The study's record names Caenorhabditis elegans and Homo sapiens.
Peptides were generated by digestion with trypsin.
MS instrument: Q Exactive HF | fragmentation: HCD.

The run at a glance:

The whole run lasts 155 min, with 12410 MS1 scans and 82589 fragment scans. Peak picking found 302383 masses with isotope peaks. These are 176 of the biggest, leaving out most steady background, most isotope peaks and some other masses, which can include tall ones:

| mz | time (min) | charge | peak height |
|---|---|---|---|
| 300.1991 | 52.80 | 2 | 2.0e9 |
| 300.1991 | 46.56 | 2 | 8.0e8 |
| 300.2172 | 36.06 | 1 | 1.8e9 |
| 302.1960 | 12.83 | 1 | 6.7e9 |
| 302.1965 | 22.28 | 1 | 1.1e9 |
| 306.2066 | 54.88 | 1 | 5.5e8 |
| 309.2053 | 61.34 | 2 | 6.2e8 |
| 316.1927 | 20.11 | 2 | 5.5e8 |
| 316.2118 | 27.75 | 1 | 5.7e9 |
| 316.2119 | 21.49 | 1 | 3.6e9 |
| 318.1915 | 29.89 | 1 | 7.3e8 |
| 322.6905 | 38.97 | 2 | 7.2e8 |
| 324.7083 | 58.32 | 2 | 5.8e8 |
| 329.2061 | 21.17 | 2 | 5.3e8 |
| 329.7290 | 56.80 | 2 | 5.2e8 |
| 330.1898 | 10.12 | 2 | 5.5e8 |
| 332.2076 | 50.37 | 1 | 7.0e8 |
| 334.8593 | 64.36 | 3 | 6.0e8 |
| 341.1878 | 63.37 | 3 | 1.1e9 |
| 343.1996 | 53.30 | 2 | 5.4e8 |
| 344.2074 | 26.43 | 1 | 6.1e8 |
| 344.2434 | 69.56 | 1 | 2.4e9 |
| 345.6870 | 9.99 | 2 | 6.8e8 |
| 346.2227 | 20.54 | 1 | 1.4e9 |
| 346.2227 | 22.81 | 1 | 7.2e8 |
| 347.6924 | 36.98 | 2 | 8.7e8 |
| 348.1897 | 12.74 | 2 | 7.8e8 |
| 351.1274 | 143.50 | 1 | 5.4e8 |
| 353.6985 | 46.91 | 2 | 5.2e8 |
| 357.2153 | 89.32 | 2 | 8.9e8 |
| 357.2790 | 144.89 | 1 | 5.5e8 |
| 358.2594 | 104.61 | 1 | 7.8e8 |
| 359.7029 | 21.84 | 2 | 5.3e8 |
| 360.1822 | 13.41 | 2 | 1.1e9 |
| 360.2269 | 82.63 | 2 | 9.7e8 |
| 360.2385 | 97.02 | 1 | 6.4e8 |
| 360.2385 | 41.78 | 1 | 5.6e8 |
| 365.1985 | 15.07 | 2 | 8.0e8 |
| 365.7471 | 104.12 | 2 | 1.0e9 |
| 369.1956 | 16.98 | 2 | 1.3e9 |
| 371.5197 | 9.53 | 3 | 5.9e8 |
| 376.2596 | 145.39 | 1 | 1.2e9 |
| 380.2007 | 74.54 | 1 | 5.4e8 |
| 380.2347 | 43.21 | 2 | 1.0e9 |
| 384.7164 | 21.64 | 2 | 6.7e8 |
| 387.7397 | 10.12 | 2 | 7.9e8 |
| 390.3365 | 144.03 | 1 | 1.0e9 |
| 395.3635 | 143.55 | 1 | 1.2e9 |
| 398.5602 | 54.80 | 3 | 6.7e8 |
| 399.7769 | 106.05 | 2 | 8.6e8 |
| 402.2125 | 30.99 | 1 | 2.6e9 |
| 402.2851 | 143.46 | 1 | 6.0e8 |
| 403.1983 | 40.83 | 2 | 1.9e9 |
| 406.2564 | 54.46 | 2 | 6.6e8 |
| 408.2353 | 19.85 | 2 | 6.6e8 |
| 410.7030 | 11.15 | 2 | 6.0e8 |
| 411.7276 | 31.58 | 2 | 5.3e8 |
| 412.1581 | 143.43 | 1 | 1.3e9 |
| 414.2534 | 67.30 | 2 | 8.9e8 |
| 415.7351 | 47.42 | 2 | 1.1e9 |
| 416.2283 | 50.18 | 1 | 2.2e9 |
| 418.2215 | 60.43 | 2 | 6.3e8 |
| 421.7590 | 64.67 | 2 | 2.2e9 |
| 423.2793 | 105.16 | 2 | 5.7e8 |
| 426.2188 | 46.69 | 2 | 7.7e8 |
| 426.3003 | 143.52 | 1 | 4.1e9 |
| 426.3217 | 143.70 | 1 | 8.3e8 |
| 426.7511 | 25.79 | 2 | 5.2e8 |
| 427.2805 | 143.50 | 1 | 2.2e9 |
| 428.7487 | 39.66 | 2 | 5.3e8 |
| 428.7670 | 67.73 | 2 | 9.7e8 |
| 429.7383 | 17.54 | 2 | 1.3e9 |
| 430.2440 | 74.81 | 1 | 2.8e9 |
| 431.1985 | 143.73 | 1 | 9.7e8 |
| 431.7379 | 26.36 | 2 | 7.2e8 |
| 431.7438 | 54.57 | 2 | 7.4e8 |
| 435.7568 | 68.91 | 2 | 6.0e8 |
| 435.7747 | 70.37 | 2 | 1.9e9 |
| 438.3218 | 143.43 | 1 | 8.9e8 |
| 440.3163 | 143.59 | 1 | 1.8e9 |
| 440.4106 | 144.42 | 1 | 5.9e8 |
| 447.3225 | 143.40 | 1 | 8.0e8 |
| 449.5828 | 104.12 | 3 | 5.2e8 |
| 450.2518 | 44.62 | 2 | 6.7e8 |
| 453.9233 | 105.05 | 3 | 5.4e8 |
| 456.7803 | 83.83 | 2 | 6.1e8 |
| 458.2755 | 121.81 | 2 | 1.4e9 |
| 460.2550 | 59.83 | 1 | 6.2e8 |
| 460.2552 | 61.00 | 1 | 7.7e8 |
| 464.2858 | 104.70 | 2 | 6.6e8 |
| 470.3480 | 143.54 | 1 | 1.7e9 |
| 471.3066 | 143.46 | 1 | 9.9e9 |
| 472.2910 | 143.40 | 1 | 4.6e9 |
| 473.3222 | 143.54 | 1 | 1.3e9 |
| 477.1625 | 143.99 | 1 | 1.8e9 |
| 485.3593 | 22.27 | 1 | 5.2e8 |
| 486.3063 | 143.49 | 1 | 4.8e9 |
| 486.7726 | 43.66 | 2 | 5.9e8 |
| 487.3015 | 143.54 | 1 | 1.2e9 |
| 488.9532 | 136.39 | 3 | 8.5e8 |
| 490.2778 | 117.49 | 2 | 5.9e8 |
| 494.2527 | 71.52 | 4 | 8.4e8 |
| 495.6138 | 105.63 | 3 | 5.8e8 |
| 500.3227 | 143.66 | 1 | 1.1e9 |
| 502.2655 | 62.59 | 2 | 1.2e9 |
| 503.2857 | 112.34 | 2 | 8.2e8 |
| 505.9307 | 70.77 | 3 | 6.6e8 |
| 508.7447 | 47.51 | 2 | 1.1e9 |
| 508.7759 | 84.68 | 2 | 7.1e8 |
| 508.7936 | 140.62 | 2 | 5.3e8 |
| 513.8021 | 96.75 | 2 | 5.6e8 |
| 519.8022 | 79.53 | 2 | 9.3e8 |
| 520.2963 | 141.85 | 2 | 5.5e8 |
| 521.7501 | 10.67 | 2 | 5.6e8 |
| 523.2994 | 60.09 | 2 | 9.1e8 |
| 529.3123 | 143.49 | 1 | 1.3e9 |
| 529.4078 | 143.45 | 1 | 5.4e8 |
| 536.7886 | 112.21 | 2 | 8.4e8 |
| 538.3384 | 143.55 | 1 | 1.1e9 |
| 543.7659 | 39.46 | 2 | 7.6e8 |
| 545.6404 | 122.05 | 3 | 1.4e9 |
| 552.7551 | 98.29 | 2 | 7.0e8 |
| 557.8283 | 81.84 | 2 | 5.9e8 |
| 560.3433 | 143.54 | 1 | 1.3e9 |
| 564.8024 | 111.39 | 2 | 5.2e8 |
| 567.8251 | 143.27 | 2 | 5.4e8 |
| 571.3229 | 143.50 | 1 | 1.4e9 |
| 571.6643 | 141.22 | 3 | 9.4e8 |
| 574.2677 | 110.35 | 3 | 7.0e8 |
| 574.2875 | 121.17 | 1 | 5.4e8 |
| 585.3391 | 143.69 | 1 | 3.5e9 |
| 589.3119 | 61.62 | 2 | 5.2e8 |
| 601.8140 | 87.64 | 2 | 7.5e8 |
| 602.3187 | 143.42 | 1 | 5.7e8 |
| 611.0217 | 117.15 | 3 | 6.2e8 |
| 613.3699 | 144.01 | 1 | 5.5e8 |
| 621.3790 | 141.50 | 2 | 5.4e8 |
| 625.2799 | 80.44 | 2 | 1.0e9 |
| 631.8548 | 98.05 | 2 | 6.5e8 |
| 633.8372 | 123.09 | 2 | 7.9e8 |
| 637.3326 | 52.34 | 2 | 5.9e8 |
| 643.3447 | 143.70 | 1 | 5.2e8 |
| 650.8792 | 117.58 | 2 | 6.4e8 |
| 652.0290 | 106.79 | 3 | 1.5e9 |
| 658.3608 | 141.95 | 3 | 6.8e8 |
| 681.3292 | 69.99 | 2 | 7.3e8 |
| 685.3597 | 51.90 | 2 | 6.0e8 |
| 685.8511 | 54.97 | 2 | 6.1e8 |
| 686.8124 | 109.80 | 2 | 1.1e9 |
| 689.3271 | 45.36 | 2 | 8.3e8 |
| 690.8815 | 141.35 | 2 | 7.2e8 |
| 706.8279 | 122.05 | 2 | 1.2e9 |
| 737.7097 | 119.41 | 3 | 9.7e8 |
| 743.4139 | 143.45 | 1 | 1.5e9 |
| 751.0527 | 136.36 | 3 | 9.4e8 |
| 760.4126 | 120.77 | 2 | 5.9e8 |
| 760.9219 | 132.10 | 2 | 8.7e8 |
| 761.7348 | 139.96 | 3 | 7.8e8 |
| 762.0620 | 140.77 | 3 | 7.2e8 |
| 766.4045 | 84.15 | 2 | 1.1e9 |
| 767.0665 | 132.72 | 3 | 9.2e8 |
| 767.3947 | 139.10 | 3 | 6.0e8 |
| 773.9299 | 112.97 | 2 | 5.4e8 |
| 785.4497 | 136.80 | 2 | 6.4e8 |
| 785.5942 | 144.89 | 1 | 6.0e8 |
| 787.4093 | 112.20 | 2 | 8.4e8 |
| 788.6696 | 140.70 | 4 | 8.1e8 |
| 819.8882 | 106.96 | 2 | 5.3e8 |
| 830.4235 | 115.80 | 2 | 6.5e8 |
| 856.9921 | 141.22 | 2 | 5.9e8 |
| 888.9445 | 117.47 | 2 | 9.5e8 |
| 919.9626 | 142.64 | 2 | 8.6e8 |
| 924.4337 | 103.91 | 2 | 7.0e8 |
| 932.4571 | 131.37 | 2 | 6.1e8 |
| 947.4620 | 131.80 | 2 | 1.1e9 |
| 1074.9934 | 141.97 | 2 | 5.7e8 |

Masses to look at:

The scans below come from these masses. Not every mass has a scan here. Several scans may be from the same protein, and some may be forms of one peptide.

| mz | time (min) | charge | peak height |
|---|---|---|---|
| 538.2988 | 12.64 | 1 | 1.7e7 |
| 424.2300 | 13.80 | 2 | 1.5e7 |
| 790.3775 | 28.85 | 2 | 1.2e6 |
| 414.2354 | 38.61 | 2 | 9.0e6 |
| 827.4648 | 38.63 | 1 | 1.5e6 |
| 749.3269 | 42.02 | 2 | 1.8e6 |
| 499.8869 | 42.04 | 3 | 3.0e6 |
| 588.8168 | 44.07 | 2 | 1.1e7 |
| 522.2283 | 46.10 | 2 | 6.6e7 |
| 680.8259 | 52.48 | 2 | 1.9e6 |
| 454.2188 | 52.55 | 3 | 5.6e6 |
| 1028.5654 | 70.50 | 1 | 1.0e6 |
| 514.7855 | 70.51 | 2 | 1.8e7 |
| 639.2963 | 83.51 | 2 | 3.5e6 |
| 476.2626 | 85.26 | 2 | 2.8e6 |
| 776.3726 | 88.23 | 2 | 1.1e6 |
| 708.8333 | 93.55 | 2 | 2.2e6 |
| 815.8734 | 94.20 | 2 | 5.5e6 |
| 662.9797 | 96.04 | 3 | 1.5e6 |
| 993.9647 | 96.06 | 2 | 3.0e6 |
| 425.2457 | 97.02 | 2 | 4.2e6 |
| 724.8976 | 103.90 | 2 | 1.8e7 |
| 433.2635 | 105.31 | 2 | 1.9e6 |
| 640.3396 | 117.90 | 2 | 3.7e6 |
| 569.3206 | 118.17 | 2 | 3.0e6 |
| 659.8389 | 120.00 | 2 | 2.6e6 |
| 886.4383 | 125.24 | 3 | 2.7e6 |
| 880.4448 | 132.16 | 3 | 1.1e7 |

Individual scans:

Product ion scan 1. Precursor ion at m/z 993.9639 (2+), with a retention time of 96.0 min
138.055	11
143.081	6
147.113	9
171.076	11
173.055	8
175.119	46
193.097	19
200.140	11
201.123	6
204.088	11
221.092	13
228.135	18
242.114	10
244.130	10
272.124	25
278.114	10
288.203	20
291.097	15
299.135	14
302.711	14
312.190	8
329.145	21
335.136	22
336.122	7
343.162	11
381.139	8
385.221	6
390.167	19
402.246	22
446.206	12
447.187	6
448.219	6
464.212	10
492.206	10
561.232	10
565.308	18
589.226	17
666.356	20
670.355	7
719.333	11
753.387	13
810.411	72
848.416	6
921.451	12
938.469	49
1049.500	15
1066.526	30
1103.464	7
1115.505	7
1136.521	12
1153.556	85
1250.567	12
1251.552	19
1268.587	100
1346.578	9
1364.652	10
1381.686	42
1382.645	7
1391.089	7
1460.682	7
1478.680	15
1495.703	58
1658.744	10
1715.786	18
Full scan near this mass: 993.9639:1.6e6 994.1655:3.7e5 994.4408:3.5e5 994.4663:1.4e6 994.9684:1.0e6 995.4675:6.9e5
Peak annotations: y11 (1268.587), y10 (1153.556), y7 (810.411), y13 (1495.703), y8 (938.469), y1 (175.119), y9 (1066.526), b3 (272.124), y3 (402.246), int GYN (335.136), b4 (329.145), y5 (666.356), y2 (288.203), int GY-CO (193.097), y11-NH3 (1251.552), int NL (228.135), y15 (1715.786), y4 (565.308), b6-NH3 (589.226), y9-NH3 (1049.500), y13-NH3 (1478.680), int GY (221.092), y6 (753.387), y11-H2O (1250.567), y10-NH3 (1136.521), y8-NH3 (921.451), int NL-CO (200.140), b7 (719.333), int NLD (343.162), int YN (278.114), b5 (492.206), a3 (244.130), a5 (464.212), y12-NH3 (1364.652), b2 (173.055), int GYNL (448.219), y3-NH3 (385.221)
Peptide: DGVGYNLDSQQGSTYNLR (confidence 99%)

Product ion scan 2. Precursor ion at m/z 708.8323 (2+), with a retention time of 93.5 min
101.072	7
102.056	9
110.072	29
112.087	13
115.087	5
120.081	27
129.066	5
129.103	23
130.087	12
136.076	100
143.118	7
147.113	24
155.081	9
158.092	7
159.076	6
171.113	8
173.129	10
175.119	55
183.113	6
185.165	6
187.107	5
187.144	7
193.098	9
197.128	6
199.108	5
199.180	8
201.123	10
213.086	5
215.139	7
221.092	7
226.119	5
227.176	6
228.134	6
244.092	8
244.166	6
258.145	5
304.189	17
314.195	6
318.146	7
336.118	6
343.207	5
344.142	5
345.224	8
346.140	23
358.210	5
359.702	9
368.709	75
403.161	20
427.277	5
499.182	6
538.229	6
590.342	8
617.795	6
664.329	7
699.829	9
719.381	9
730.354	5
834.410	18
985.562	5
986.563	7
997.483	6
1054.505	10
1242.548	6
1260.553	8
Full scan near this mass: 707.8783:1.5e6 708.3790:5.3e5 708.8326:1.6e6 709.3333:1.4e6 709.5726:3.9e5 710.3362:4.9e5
Peak annotations: imm Y (136.076), y5++ (368.709), y1 (175.119), b3 (346.140), b4 (403.161), y6-NH3 (834.410), imm R-NH3 (112.087), y8-NH3 (1054.505), int YG-CO (193.098), imm E (102.056), y5-H2O++ (359.702), precursor-H2O++ (699.829), y5-NH3 (719.381), a2 (155.081), y4-NH3 (590.342), int YG (221.092), y1-NH3 (158.092), imm Q (101.072), a3 (318.146), int YGYD (499.182), y9++ (617.795), int GYD (336.118), y7-NH3 (997.483), b10 (1242.548), y2-NH3 (314.195), y3-NH3 (427.277)
Peptide: [Gln->pyro-Glu]-QAYGYDEYLRR (confidence 99%)

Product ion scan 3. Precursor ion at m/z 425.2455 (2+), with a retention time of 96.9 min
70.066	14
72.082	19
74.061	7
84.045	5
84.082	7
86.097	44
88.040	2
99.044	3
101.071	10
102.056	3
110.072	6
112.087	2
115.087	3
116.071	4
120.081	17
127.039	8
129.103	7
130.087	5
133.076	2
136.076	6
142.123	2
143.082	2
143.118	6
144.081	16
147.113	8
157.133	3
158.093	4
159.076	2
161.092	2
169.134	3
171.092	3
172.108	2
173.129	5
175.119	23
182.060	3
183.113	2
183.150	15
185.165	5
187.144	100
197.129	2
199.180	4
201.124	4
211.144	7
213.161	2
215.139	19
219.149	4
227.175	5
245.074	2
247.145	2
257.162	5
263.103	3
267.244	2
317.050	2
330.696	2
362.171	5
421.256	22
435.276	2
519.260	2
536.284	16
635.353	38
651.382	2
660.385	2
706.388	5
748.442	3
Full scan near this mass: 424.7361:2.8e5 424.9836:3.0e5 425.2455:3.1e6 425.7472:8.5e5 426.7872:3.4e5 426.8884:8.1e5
Peak annotations: a2 (187.144), imm L/I (86.097), y5 (635.353), y1 (175.119), y3 (421.256), imm V (72.082), b2 (215.139), imm F (120.081), y4 (536.284), a1 (74.061), y2-NH3 (257.162), int LV-CO (185.165), int VDF (362.171), y1-NH3 (158.093), int FV-CO (219.149), y6 (748.442), int DF (263.103), int FV (247.145), imm R-NH3 (112.087), int LV (213.161), b2-H2O (197.129), imm D (88.040), y4-NH3 (519.260)
Peptide: TLVDFVR (confidence 99%)

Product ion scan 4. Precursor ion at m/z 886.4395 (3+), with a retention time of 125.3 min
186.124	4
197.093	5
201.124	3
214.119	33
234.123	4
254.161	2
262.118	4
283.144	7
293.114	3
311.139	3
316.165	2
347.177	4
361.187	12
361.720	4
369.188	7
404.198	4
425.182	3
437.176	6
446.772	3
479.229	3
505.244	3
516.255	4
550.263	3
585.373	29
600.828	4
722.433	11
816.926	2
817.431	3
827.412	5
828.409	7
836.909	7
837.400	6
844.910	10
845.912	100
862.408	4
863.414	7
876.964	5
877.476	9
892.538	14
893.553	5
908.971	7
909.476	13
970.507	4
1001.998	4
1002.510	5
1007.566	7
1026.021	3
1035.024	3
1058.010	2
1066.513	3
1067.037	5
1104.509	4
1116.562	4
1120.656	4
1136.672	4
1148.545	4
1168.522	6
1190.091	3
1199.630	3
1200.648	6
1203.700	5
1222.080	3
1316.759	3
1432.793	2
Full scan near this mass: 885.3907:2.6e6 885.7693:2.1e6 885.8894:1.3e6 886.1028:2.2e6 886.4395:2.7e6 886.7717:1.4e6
Peak annotations: b2 (214.119), y5 (585.373), y8 (892.538), y16++ isotope (909.476), b3 (361.187), y6 (722.433), y16++ (908.971), y9 (1007.566), int PSHD (437.176), b2-NH3 (197.093), y10 (1120.656), y6++ (361.720), y18++ (1001.998), a2 (186.124), int NFY (425.182), y14++ isotope (817.431), y19++ (1066.513), int PSHDI (550.263), y8++ (446.772), y19-NH3++ (1058.010), y14++ (816.926)
Peptide: VNFYEGEPSHDIM[Oxidation]IDGIHPTIVR as its M+2 isotope (confidence 95%)

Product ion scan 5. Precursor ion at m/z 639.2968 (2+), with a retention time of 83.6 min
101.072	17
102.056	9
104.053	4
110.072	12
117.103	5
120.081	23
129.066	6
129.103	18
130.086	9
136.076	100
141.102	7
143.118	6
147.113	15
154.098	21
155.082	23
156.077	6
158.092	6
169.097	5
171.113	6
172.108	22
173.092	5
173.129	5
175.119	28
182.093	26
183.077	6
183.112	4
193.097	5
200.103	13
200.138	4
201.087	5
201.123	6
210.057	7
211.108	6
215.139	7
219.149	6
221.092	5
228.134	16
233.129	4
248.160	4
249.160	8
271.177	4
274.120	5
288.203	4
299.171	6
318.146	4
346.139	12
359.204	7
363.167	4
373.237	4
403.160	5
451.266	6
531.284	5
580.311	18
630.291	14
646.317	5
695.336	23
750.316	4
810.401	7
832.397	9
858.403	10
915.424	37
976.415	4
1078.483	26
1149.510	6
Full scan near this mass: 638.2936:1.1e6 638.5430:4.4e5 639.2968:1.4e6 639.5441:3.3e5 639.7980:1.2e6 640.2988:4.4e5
Peak annotations: imm Y (136.076), y7 (915.424), y1 (175.119), b2-H2O (182.093), y8 (1078.483), y5 (695.336), a2 (172.108), y4 (580.311), a1 (101.072), precursor-H2O++ (630.291), b2 (200.103), b3-NH3 (346.139), y6 (858.403), imm E (102.056), y3 (451.266), b2-NH3 (183.077), y1-NH3 (158.092), int YG-CO (193.097), int YG (221.092), b4-NH3 (403.160), y2 (288.203), y2-NH3 (271.177), b3 (363.167)
Peptide: QAYGYDEYLR (confidence 99%)

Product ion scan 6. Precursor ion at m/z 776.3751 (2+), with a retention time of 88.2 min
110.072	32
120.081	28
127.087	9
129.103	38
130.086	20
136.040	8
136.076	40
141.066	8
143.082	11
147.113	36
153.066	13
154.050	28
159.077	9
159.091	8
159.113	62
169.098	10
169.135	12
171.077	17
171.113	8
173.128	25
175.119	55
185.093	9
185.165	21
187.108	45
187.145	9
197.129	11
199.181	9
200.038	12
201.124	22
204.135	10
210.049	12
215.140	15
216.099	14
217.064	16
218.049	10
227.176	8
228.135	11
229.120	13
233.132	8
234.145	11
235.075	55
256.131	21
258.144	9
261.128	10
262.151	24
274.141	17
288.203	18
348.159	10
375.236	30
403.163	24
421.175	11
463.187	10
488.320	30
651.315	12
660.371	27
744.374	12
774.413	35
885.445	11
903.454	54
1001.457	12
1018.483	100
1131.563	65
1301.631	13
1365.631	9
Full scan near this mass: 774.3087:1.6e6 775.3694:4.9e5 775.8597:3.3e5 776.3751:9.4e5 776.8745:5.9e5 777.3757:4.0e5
Peak annotations: y9 (1018.483), y10 (1131.563), a2 (159.113), y1 (175.119), int SM[Oxidation] (235.075), y8 (903.454), b2 (187.108), y7 (774.413), y3 (375.236), y4 (488.320), y6 (660.371), int LS-CO (173.128), b4-H2O (403.163), y2 (262.151), int LS (201.124), b3-H2O (256.131), b3 (274.141), int SM[Oxidation]-H2O (217.064), int LD (229.120), y12-CH4SO (1301.631), y9-NH3 (1001.457), precursor-CH4SO++ (744.374), b4 (421.175), y8-H2O (885.445), int SM[Oxidation]L (348.159), int SM[Oxidation]LD (463.187), int M[Oxidation]L (261.128), b2-H2O (169.098), int IL-CO (199.181), y12 (1365.631), int M[Oxidation]L-CO (233.132), int IL (227.176)
Peptide: SVSM[Oxidation]LDENGDILSR (confidence 99%)

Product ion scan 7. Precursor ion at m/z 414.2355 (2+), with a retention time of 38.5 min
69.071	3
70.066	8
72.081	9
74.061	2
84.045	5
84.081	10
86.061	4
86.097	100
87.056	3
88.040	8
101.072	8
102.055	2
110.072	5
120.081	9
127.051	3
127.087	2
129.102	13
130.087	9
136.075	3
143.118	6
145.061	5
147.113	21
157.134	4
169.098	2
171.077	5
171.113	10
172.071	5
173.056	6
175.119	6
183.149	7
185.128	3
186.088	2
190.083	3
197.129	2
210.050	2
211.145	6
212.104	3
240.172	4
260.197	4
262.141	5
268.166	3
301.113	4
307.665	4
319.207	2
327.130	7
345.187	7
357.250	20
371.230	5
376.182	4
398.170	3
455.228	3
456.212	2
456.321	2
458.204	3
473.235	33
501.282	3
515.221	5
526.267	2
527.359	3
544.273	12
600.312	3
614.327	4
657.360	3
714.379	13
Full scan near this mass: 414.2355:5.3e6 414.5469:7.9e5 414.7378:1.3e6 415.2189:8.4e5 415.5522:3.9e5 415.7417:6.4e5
Peak annotations: imm L/I (86.097), y4 (473.235), y1 (147.113), y1-H2O (129.102), y7 (714.379), y5 (544.273), imm K-NH3 (84.081), b2 (171.113), y1-NH3 (130.087), imm P (70.066), imm D (88.040), int PND (327.130), a2 (143.118), y2 (262.141), int IA-CO (157.134), y3 (376.182), int IA (185.128), int PN (212.104), y4-H2O (455.228), imm N (87.056), y6 (657.360), int APND (398.170), int AP (169.098), y4-NH3 (456.212), y5-H2O (526.267)
Peptide: IGIAPNDK (confidence 99%)

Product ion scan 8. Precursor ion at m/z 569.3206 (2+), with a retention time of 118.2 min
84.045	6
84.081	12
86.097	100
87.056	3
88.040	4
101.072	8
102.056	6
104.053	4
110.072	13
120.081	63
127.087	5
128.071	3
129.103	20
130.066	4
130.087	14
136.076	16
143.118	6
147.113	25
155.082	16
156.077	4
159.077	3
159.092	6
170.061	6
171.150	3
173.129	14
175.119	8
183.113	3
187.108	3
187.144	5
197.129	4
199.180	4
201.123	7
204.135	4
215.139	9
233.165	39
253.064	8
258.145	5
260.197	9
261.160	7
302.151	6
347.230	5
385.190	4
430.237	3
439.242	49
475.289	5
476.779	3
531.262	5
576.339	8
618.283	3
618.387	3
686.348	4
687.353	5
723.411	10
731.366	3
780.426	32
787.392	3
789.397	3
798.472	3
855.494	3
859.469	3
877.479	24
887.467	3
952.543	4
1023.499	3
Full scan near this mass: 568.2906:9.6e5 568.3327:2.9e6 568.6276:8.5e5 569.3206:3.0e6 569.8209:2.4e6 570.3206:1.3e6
Peak annotations: imm L/I (86.097), imm F (120.081), y8++ (439.242), a2 (233.165), y7 (780.426), y1 (147.113), y8 (877.479), y1-H2O (129.103), int PG (155.082), y1-NH3 (130.087), int SL-CO (173.129), imm K-NH3 (84.081), y6 (723.411), y2 (260.197), y5 (576.339), imm Q (101.072), b2 (261.160), int SL (201.123), imm Q-NH3 (84.045), int FPG (302.151), y3 (347.230), y4 (475.289), int PG-CO (127.087), int SL-H2O (183.113), y8-H2O++ (430.237), y8-H2O (859.469)
Peptide: LFPGFTQSLK (confidence 99%)

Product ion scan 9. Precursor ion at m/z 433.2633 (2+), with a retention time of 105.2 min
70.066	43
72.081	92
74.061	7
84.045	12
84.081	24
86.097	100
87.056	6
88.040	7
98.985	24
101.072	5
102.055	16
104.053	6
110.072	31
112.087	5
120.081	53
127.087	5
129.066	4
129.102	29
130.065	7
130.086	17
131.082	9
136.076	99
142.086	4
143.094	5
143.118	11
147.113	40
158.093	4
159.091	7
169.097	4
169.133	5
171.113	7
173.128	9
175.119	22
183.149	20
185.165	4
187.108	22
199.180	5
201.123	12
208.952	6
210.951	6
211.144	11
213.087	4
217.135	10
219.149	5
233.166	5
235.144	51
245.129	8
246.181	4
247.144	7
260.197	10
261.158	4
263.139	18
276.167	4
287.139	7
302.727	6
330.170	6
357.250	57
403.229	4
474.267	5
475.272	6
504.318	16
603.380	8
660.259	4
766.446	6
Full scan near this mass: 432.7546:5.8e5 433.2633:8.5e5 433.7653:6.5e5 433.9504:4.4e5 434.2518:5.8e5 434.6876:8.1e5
Peak annotations: imm L/I (86.097), imm Y (136.076), imm V (72.081), y3 (357.250), imm F (120.081), a2 (235.144), imm P (70.066), y1 (147.113), y1-H2O (129.102), imm K-NH3 (84.081), int PI-CO (183.149), b2 (263.139), y1-NH3 (130.086), y4 (504.318), int PI (211.144), y2 (260.197), y5 (603.380), b2-H2O (245.129), int VF (247.144), y6 (766.446), int VF-CO (219.149)
Peptide: VYVFPIK (confidence 99%)

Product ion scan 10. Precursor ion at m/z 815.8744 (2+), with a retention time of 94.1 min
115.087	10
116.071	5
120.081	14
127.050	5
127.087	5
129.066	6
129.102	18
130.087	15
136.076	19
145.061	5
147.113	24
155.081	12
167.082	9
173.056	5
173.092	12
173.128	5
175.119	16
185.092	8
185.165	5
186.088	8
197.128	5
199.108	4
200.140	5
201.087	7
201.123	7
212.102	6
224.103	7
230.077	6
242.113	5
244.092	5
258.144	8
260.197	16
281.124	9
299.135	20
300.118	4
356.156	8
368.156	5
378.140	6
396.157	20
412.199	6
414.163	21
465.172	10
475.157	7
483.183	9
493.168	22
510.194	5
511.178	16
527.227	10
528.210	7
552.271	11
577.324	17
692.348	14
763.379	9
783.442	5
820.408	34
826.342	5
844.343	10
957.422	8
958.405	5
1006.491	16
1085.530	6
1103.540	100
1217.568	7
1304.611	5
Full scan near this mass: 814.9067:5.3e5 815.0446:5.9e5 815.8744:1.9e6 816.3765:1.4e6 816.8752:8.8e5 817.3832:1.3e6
Peak annotations: y10 (1103.540), y8 (820.408), y1 (147.113), b5 (414.163), int PSN (299.135), b5-H2O (396.157), y1-H2O (129.102), y5 (577.324), y9 (1006.491), y2 (260.197), b6-NH3 (511.178), y1-NH3 (130.087), y6 (692.348), int GP (155.081), y10++ (552.271), int PWGAD (527.227), int PSN-H2O (281.124), int PS-H2O (167.082), y7 (763.379), int PS (185.092), int GPSN (356.156), y11 (1217.568), int GPS-H2O (224.103), b6 (528.210), int GA (129.066), y10-H2O (1085.530), int NP (212.102), int PWGA (412.199), b3 (230.077), int GAD (244.092), b6-H2O (510.194), y12 (1304.611), int GP-CO (127.087), b2 (173.056), a2 (145.061), int GPS (242.113)
Peptide: N[Deamidated]GGPSNPWGADSTEIK (confidence 98%)

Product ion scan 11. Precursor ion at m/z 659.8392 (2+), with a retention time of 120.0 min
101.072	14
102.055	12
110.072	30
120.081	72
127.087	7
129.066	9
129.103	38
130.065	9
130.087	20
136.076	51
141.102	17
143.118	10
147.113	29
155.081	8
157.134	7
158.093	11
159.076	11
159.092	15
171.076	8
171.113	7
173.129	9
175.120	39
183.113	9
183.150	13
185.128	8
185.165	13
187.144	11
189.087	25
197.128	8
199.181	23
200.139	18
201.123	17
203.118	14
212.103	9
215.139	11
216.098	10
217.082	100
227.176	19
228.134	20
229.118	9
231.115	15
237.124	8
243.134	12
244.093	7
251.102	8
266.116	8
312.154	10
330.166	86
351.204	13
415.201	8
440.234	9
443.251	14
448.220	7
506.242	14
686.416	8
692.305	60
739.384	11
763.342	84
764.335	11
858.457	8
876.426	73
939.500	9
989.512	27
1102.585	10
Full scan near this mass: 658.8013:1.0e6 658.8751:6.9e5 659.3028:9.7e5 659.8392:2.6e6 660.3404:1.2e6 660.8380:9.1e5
Peak annotations: none made
Peptide: none found

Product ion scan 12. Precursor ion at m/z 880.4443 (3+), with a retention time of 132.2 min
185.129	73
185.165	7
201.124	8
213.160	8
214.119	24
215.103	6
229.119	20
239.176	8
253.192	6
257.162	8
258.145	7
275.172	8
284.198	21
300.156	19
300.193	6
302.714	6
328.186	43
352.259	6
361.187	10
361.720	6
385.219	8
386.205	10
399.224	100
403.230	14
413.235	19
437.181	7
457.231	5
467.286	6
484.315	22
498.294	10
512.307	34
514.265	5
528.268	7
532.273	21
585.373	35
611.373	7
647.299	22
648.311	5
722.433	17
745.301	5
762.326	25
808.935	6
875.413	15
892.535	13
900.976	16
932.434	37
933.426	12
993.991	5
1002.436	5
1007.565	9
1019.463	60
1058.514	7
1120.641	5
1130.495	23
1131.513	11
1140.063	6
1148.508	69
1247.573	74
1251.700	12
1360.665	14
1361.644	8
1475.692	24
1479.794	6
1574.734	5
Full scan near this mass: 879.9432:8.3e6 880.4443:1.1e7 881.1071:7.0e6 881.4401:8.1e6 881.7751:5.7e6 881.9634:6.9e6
Peak annotations: int IDGI (399.224), b18-NH3++ (1019.463), y5 (585.373), b2 (214.119), y6 (722.433), y16++ (900.976), y8 (892.535), y11 (1251.700), b3 (361.187), y9 (1007.565), y2-NH3 (257.162), y19++ (1058.514), int PSHD (437.181), y6++ (361.720), y20++ (1140.063), y14++ (808.935), y13 (1479.794), y10 (1120.641)
Peptide: VNFYEGEPSHDIMIDGIHPTIVR (confidence 90%)

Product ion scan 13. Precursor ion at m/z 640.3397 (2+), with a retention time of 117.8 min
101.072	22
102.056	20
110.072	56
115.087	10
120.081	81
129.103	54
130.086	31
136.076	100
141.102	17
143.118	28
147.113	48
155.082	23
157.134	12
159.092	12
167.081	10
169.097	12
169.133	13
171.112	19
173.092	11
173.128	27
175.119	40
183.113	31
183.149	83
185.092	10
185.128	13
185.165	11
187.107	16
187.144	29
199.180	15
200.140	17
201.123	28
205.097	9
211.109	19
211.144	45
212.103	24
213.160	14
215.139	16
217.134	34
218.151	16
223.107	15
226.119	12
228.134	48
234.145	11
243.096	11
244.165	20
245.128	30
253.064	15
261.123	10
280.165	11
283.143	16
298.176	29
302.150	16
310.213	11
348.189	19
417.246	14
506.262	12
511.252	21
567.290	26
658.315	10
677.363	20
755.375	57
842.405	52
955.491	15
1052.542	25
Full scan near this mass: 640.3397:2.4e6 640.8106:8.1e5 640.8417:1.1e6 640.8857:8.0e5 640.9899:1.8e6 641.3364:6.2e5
Peak annotations: imm Y (136.076), imm F (120.081), y6 (755.375), y1-H2O (129.103), y7 (842.405), y1 (147.113), b2 (228.134), y1-NH3 (130.086), int PLS (298.176), y9 (1052.542), y4 (511.252), b2-NH3 (211.109), y3 (348.189), a2 (200.140), y8 (955.491), int PLS-H2O (280.165), y2 (234.145), y5 (658.315)
Peptide: LNPLSPFYNSK (confidence 99%)

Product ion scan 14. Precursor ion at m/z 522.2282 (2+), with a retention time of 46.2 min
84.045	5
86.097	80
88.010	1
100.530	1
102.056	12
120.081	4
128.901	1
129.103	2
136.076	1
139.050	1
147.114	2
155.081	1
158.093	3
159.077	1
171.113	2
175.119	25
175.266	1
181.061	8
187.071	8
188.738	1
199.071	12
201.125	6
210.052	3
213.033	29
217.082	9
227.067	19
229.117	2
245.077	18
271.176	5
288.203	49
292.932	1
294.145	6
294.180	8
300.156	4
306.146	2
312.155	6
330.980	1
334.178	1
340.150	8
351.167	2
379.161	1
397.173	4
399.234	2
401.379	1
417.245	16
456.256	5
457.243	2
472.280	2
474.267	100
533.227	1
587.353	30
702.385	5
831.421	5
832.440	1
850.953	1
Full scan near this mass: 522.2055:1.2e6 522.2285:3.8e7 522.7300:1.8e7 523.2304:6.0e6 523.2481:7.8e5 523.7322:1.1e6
Peak annotations: none made
Peptide: none found

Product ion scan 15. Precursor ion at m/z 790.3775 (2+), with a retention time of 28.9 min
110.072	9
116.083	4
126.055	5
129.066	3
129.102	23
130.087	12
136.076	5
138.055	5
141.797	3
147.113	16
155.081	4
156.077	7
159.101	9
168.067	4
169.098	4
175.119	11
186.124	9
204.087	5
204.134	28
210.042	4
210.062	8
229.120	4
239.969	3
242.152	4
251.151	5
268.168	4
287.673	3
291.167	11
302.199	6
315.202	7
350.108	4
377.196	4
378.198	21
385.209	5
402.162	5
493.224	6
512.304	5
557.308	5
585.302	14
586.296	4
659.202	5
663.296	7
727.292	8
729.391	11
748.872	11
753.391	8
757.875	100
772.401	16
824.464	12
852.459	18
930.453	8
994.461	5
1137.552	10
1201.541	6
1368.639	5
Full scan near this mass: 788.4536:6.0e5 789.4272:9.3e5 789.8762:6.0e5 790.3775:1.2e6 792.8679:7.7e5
Peak annotations: precursor-CH4SO++ (757.875), y2 (204.134), y1-H2O (129.102), y4 (378.198), b8 (852.459), y1 (147.113), b5 (585.302), y1-NH3 (130.087), a8 (824.464), y3 (291.167), b11-CH4SO (1137.552), y2-H2O (186.124), b7 (753.391), y7 (727.292), y10-CH4SO (930.453), y7-CH4SO (663.296), y5 (493.224), b11 (1201.541), b14-CH4SO (1368.639), y10 (994.461), a5 (557.308), int PAV (268.168), b7++ (377.196)
Peptide: LGREEPAVSM[Oxidation]DSSGK as its M+1 isotope (confidence 99%)

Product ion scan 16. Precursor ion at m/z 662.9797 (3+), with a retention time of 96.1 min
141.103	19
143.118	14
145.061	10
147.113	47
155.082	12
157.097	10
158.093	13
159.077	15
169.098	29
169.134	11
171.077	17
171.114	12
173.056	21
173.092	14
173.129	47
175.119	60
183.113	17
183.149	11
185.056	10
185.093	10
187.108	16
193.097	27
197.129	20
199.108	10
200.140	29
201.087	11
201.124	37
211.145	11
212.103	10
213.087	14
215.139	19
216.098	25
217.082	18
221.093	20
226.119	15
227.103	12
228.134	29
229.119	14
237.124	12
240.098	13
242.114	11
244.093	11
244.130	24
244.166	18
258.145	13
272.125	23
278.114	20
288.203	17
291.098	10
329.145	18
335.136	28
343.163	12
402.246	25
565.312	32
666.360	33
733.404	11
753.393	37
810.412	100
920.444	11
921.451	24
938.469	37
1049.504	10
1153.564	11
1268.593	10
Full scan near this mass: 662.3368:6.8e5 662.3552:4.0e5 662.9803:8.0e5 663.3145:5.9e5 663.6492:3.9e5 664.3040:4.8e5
The same neutral mass as scan 1, in a different charge state and at about the same time. Recurring here: scan 1's y3, y4, y5, y6, y7, y8, y10 and y11.
Peak annotations: y7 (810.412), y1 (175.119), y6 (753.393), y8 (938.469), y5 (666.360), y4 (565.312), int GYN (335.136), y3 (402.246), y8-NH3 (921.451), a3 (244.130), b3 (272.125), b2 (173.056), b4 (329.145), y2 (288.203), y1-NH3 (158.093), int NLD (343.163), y10 (1153.564), y11 (1268.593), a2 (145.061), y9-NH3 (1049.504)
Peptide: DGVGYNLDSQQGSTYNLR (confidence 99%)

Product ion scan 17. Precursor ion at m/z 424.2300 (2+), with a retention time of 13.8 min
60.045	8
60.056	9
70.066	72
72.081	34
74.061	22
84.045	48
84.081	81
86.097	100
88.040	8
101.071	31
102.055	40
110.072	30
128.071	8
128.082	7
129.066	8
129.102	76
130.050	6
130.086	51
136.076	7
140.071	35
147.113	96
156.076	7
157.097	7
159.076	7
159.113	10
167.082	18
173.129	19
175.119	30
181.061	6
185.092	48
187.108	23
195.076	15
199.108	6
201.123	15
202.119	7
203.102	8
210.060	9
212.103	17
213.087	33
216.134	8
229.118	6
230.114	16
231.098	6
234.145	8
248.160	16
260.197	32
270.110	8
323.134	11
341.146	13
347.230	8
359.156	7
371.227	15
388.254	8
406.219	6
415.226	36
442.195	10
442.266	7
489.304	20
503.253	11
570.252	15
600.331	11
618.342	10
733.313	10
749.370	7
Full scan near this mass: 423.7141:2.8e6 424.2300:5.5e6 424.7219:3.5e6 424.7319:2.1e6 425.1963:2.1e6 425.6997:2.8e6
Peak annotations: imm L/I (86.097), y1 (147.113), imm K-NH3 (84.081), y1-H2O (129.102), y1-NH3 (130.086), imm E-H2O (84.045), imm E (102.055), precursor-H2O++ (415.226), b2-NH3 (213.087), y2 (260.197), a1 (101.071), imm T (74.061), y4 (489.304), b2-H2O (212.103), b2 (230.114), b5-H2O (570.252), y3-NH3 (371.227), b3-H2O (341.146), y5-H2O (600.331), y5 (618.342), b4-H2O (442.195), y3 (388.254), a2 (202.119), b3 (359.156)
Peptide: QTETQLK (confidence 99%)

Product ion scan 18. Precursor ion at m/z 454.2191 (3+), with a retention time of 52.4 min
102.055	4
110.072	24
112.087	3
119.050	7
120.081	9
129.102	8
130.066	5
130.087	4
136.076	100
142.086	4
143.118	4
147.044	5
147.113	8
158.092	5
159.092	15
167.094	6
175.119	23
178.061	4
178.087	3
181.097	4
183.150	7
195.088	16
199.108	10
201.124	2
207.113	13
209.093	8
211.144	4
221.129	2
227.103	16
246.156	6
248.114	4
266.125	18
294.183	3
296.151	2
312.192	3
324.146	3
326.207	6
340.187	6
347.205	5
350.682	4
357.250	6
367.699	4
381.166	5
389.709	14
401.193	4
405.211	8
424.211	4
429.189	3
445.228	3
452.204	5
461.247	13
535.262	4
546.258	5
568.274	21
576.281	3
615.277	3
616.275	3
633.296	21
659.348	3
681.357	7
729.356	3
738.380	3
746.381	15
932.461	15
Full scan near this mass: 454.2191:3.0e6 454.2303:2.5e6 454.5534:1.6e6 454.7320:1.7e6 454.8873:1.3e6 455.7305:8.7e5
Peak annotations: imm Y (136.076), imm H (110.072), y1 (175.119), y6 (633.296), int AGH (266.125), int GH (195.088), y7 (746.381), y8 (932.461), imm W (159.092), y4 (461.247), a2 (207.113), int GH-CO (167.094), y2 (246.156), int AGHW (452.204), int GHW (381.166), y3 (347.205), y1-NH3 (158.092), a4 (401.193), y9++ (535.262), b4 (429.189), y5 (576.281), y6-NH3 (616.275), imm R-NH3 (112.087), y7-NH3 (729.356), int HW (324.146), int HW-CO (296.151)
Peptide: YAGHWLGDNTAR (confidence 99%)

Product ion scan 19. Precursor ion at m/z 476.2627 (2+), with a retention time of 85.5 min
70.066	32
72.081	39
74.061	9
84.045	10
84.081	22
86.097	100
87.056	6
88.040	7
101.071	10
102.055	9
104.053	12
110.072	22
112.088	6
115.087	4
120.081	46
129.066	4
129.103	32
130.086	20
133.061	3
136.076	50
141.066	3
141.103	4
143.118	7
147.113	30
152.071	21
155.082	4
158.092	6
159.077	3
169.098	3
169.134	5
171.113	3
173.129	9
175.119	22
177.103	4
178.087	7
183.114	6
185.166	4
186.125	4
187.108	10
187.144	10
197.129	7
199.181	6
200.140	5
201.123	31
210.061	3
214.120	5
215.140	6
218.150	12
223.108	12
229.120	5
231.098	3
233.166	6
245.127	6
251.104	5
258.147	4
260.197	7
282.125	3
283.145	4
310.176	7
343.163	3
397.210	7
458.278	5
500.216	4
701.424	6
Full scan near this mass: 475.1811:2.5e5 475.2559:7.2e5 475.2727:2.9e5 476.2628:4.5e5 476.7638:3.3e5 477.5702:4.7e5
Peak annotations: imm L/I (86.097), imm Y (136.076), imm V (72.081), y1-H2O (129.103), a2 (201.123), y1 (147.113), imm K-NH3 (84.081), y1-NH3 (130.086), y3 (397.210), a1 (88.040), y2 (310.176), imm N (87.056), b2 (229.120), b3 (343.163)
Peptide: DLNVISYK (confidence 95%)

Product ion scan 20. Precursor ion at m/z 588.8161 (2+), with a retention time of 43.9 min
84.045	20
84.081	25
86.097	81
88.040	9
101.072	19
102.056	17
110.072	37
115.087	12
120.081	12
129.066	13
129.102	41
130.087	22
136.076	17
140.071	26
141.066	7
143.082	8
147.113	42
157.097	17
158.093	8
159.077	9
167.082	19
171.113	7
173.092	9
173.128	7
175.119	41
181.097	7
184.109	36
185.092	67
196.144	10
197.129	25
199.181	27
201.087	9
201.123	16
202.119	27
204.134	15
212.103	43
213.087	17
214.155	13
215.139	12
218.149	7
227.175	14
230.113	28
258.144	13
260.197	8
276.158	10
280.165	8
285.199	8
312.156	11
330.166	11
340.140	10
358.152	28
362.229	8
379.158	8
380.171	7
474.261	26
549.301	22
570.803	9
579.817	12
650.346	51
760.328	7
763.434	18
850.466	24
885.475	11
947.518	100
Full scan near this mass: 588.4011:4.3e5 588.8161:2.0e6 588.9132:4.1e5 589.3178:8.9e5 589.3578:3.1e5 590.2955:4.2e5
Peak annotations: y9 (947.518), imm L/I (86.097), y6 (650.346), b2-H2O (212.103), y1 (175.119), b2 (230.113), a2 (202.119), y9++ (474.261), y8 (850.466), y5 (549.301), imm Q-NH3 (84.045), a1 (101.072), y7 (763.434), b2-NH3 (213.087), precursor-H2O++ (579.817), y1-NH3 (158.093)
Peptide: QTPSITTTATR (confidence 99%)

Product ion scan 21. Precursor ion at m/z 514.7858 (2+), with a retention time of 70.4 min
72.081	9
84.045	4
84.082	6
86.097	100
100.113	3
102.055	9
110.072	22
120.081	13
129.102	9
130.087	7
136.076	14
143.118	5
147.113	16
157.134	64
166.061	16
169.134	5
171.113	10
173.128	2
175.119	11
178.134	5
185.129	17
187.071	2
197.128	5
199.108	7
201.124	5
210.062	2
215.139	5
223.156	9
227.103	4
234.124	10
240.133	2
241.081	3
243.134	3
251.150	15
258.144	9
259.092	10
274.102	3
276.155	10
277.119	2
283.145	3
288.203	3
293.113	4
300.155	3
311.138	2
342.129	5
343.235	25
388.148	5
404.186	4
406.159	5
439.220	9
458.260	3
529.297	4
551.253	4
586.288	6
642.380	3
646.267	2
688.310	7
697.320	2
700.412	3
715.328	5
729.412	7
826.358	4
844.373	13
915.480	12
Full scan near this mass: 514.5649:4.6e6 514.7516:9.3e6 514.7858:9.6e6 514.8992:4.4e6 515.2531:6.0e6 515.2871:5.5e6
Peak annotations: imm L/I (86.097), y3 (343.235), y1 (147.113), y9 (915.480), b2 (171.113), imm V (72.081), imm E (102.055), y1-H2O (129.102), y1-NH3 (130.087), y7 (729.412), imm K-NH3 (84.082), a2 (143.118), y5 (529.297), imm E-H2O (84.045), y4 (458.260), b3 (300.155), int GES (274.102), y6 (642.380)
Peptide: IGESLADPVK (confidence 99%)
Another precursor seems to contribute: ALEEFYEK (2+, m/z 514.75): b2 (185.129), y2 (276.155), y3 (439.220), y4 (586.288), y5 (715.328), y6 (844.373)

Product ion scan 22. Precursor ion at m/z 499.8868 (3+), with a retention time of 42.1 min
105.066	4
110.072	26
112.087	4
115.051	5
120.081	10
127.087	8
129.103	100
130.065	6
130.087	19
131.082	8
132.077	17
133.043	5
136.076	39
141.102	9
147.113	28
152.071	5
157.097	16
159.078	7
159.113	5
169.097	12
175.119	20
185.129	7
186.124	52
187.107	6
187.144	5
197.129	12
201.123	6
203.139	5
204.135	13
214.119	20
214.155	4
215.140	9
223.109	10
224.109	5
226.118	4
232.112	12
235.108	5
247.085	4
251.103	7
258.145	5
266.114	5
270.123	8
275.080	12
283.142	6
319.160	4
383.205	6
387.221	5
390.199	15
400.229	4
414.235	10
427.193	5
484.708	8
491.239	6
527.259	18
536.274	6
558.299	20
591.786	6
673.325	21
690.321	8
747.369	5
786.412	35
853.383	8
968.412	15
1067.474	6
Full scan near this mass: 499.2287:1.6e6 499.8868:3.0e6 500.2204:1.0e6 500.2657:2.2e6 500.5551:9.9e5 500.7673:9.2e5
Peak annotations: a2 (129.103), int VN-CO (186.124), imm Y (136.076), y1 (147.113), imm H (110.072), int VN (214.119), y1-NH3 (130.087), y5 (527.259), b2 (157.097), y4 (390.199), y8 (968.412), int NC[Carbamidomethyl] (275.080), y6 (690.321), y8++ (484.708), y7 (853.383), y9 (1067.474), int GG (115.051), imm C(cam) (133.043), y7++ (427.193), y2-H2O (258.145), int NC[Carbamidomethyl]-CO (247.085)
Peptide: GVNC[Carbamidomethyl]VDYYHGGEK (confidence 98%)

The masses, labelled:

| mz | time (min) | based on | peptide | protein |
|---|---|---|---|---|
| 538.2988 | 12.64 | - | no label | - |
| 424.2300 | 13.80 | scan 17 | QTETQLK | copb-2 |
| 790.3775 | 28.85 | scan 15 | LGREEPAVSM[Oxidation]DSSGK as its M+1 isotope | copb-2 |
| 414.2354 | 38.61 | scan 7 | IGIAPNDK | C18E9.5 |
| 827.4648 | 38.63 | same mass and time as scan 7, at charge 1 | IGIAPNDK | C18E9.5 |
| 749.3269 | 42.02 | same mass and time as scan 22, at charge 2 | GVNC[Carbamidomethyl]VDYYHGGEK | copb-2 |
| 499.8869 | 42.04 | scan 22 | GVNC[Carbamidomethyl]VDYYHGGEK | copb-2 |
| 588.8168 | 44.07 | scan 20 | QTPSITTTATR | aagr-2 |
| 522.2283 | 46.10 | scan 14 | no label | - |
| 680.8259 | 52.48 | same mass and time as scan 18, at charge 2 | YAGHWLGDNTAR | aagr-2 |
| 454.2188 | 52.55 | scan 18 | YAGHWLGDNTAR | aagr-2 |
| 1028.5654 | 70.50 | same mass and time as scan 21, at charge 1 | IGESLADPVK | copb-2 |
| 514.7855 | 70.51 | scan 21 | IGESLADPVK | copb-2 |
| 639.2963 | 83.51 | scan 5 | QAYGYDEYLR | C18E9.5 |
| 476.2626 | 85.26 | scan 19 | DLNVISYK | copb-2 |
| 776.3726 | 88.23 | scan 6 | SVSM[Oxidation]LDENGDILSR | tbc-14 |
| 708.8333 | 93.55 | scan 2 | [Gln->pyro-Glu]-QAYGYDEYLRR | C18E9.5 |
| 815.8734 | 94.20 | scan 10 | N[Deamidated]GGPSNPWGADSTEIK | aagr-2 |
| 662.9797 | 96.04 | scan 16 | DGVGYNLDSQQGSTYNLR | aagr-2 |
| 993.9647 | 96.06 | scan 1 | DGVGYNLDSQQGSTYNLR | aagr-2 |
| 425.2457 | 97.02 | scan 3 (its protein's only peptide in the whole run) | TLVDFVR | ssna-1 (rests on one peptide) |
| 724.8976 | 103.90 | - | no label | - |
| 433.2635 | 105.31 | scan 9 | VYVFPIK | spon-1 |
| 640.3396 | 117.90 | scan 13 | LNPLSPFYNSK | spon-1 |
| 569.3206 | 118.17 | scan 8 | LFPGFTQSLK | copb-2 |
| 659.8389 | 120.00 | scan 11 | no label | - |
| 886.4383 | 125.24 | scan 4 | VNFYEGEPSHDIM[Oxidation]IDGIHPTIVR as its M+2 isotope | C18E9.5 |
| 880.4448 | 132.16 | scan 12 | VNFYEGEPSHDIMIDGIHPTIVR | C18E9.5 |

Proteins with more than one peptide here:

- Scans 1, 10, 16, 18 and 20: 4 peptides of P-type domain-containing protein (aagr-2, Q21750). These scans cover residues 58-75, 77-92, 580-591 and 782-792 of its 955 residues.
- Scans 2, 4, 5, 7 and 12: 4 peptides of Conserved domain protein (C18E9.5, Q18091). These scans cover residues 121-128, 152-162 and 186-208 of its 266 residues.
- Scans 8, 15, 17, 19, 21 and 22: 6 peptides of Probable coatomer subunit beta' (copb-2, Q20168). These scans cover residues 187-199, 299-313, 578-585, 787-796, 800-809 and 865-871 of its 1000 residues.
- Scans 9 and 13: 2 peptides of Spondin-1 (spon-1, Q19305). These scans cover residues 373-383 and 458-464 of its 819 residues.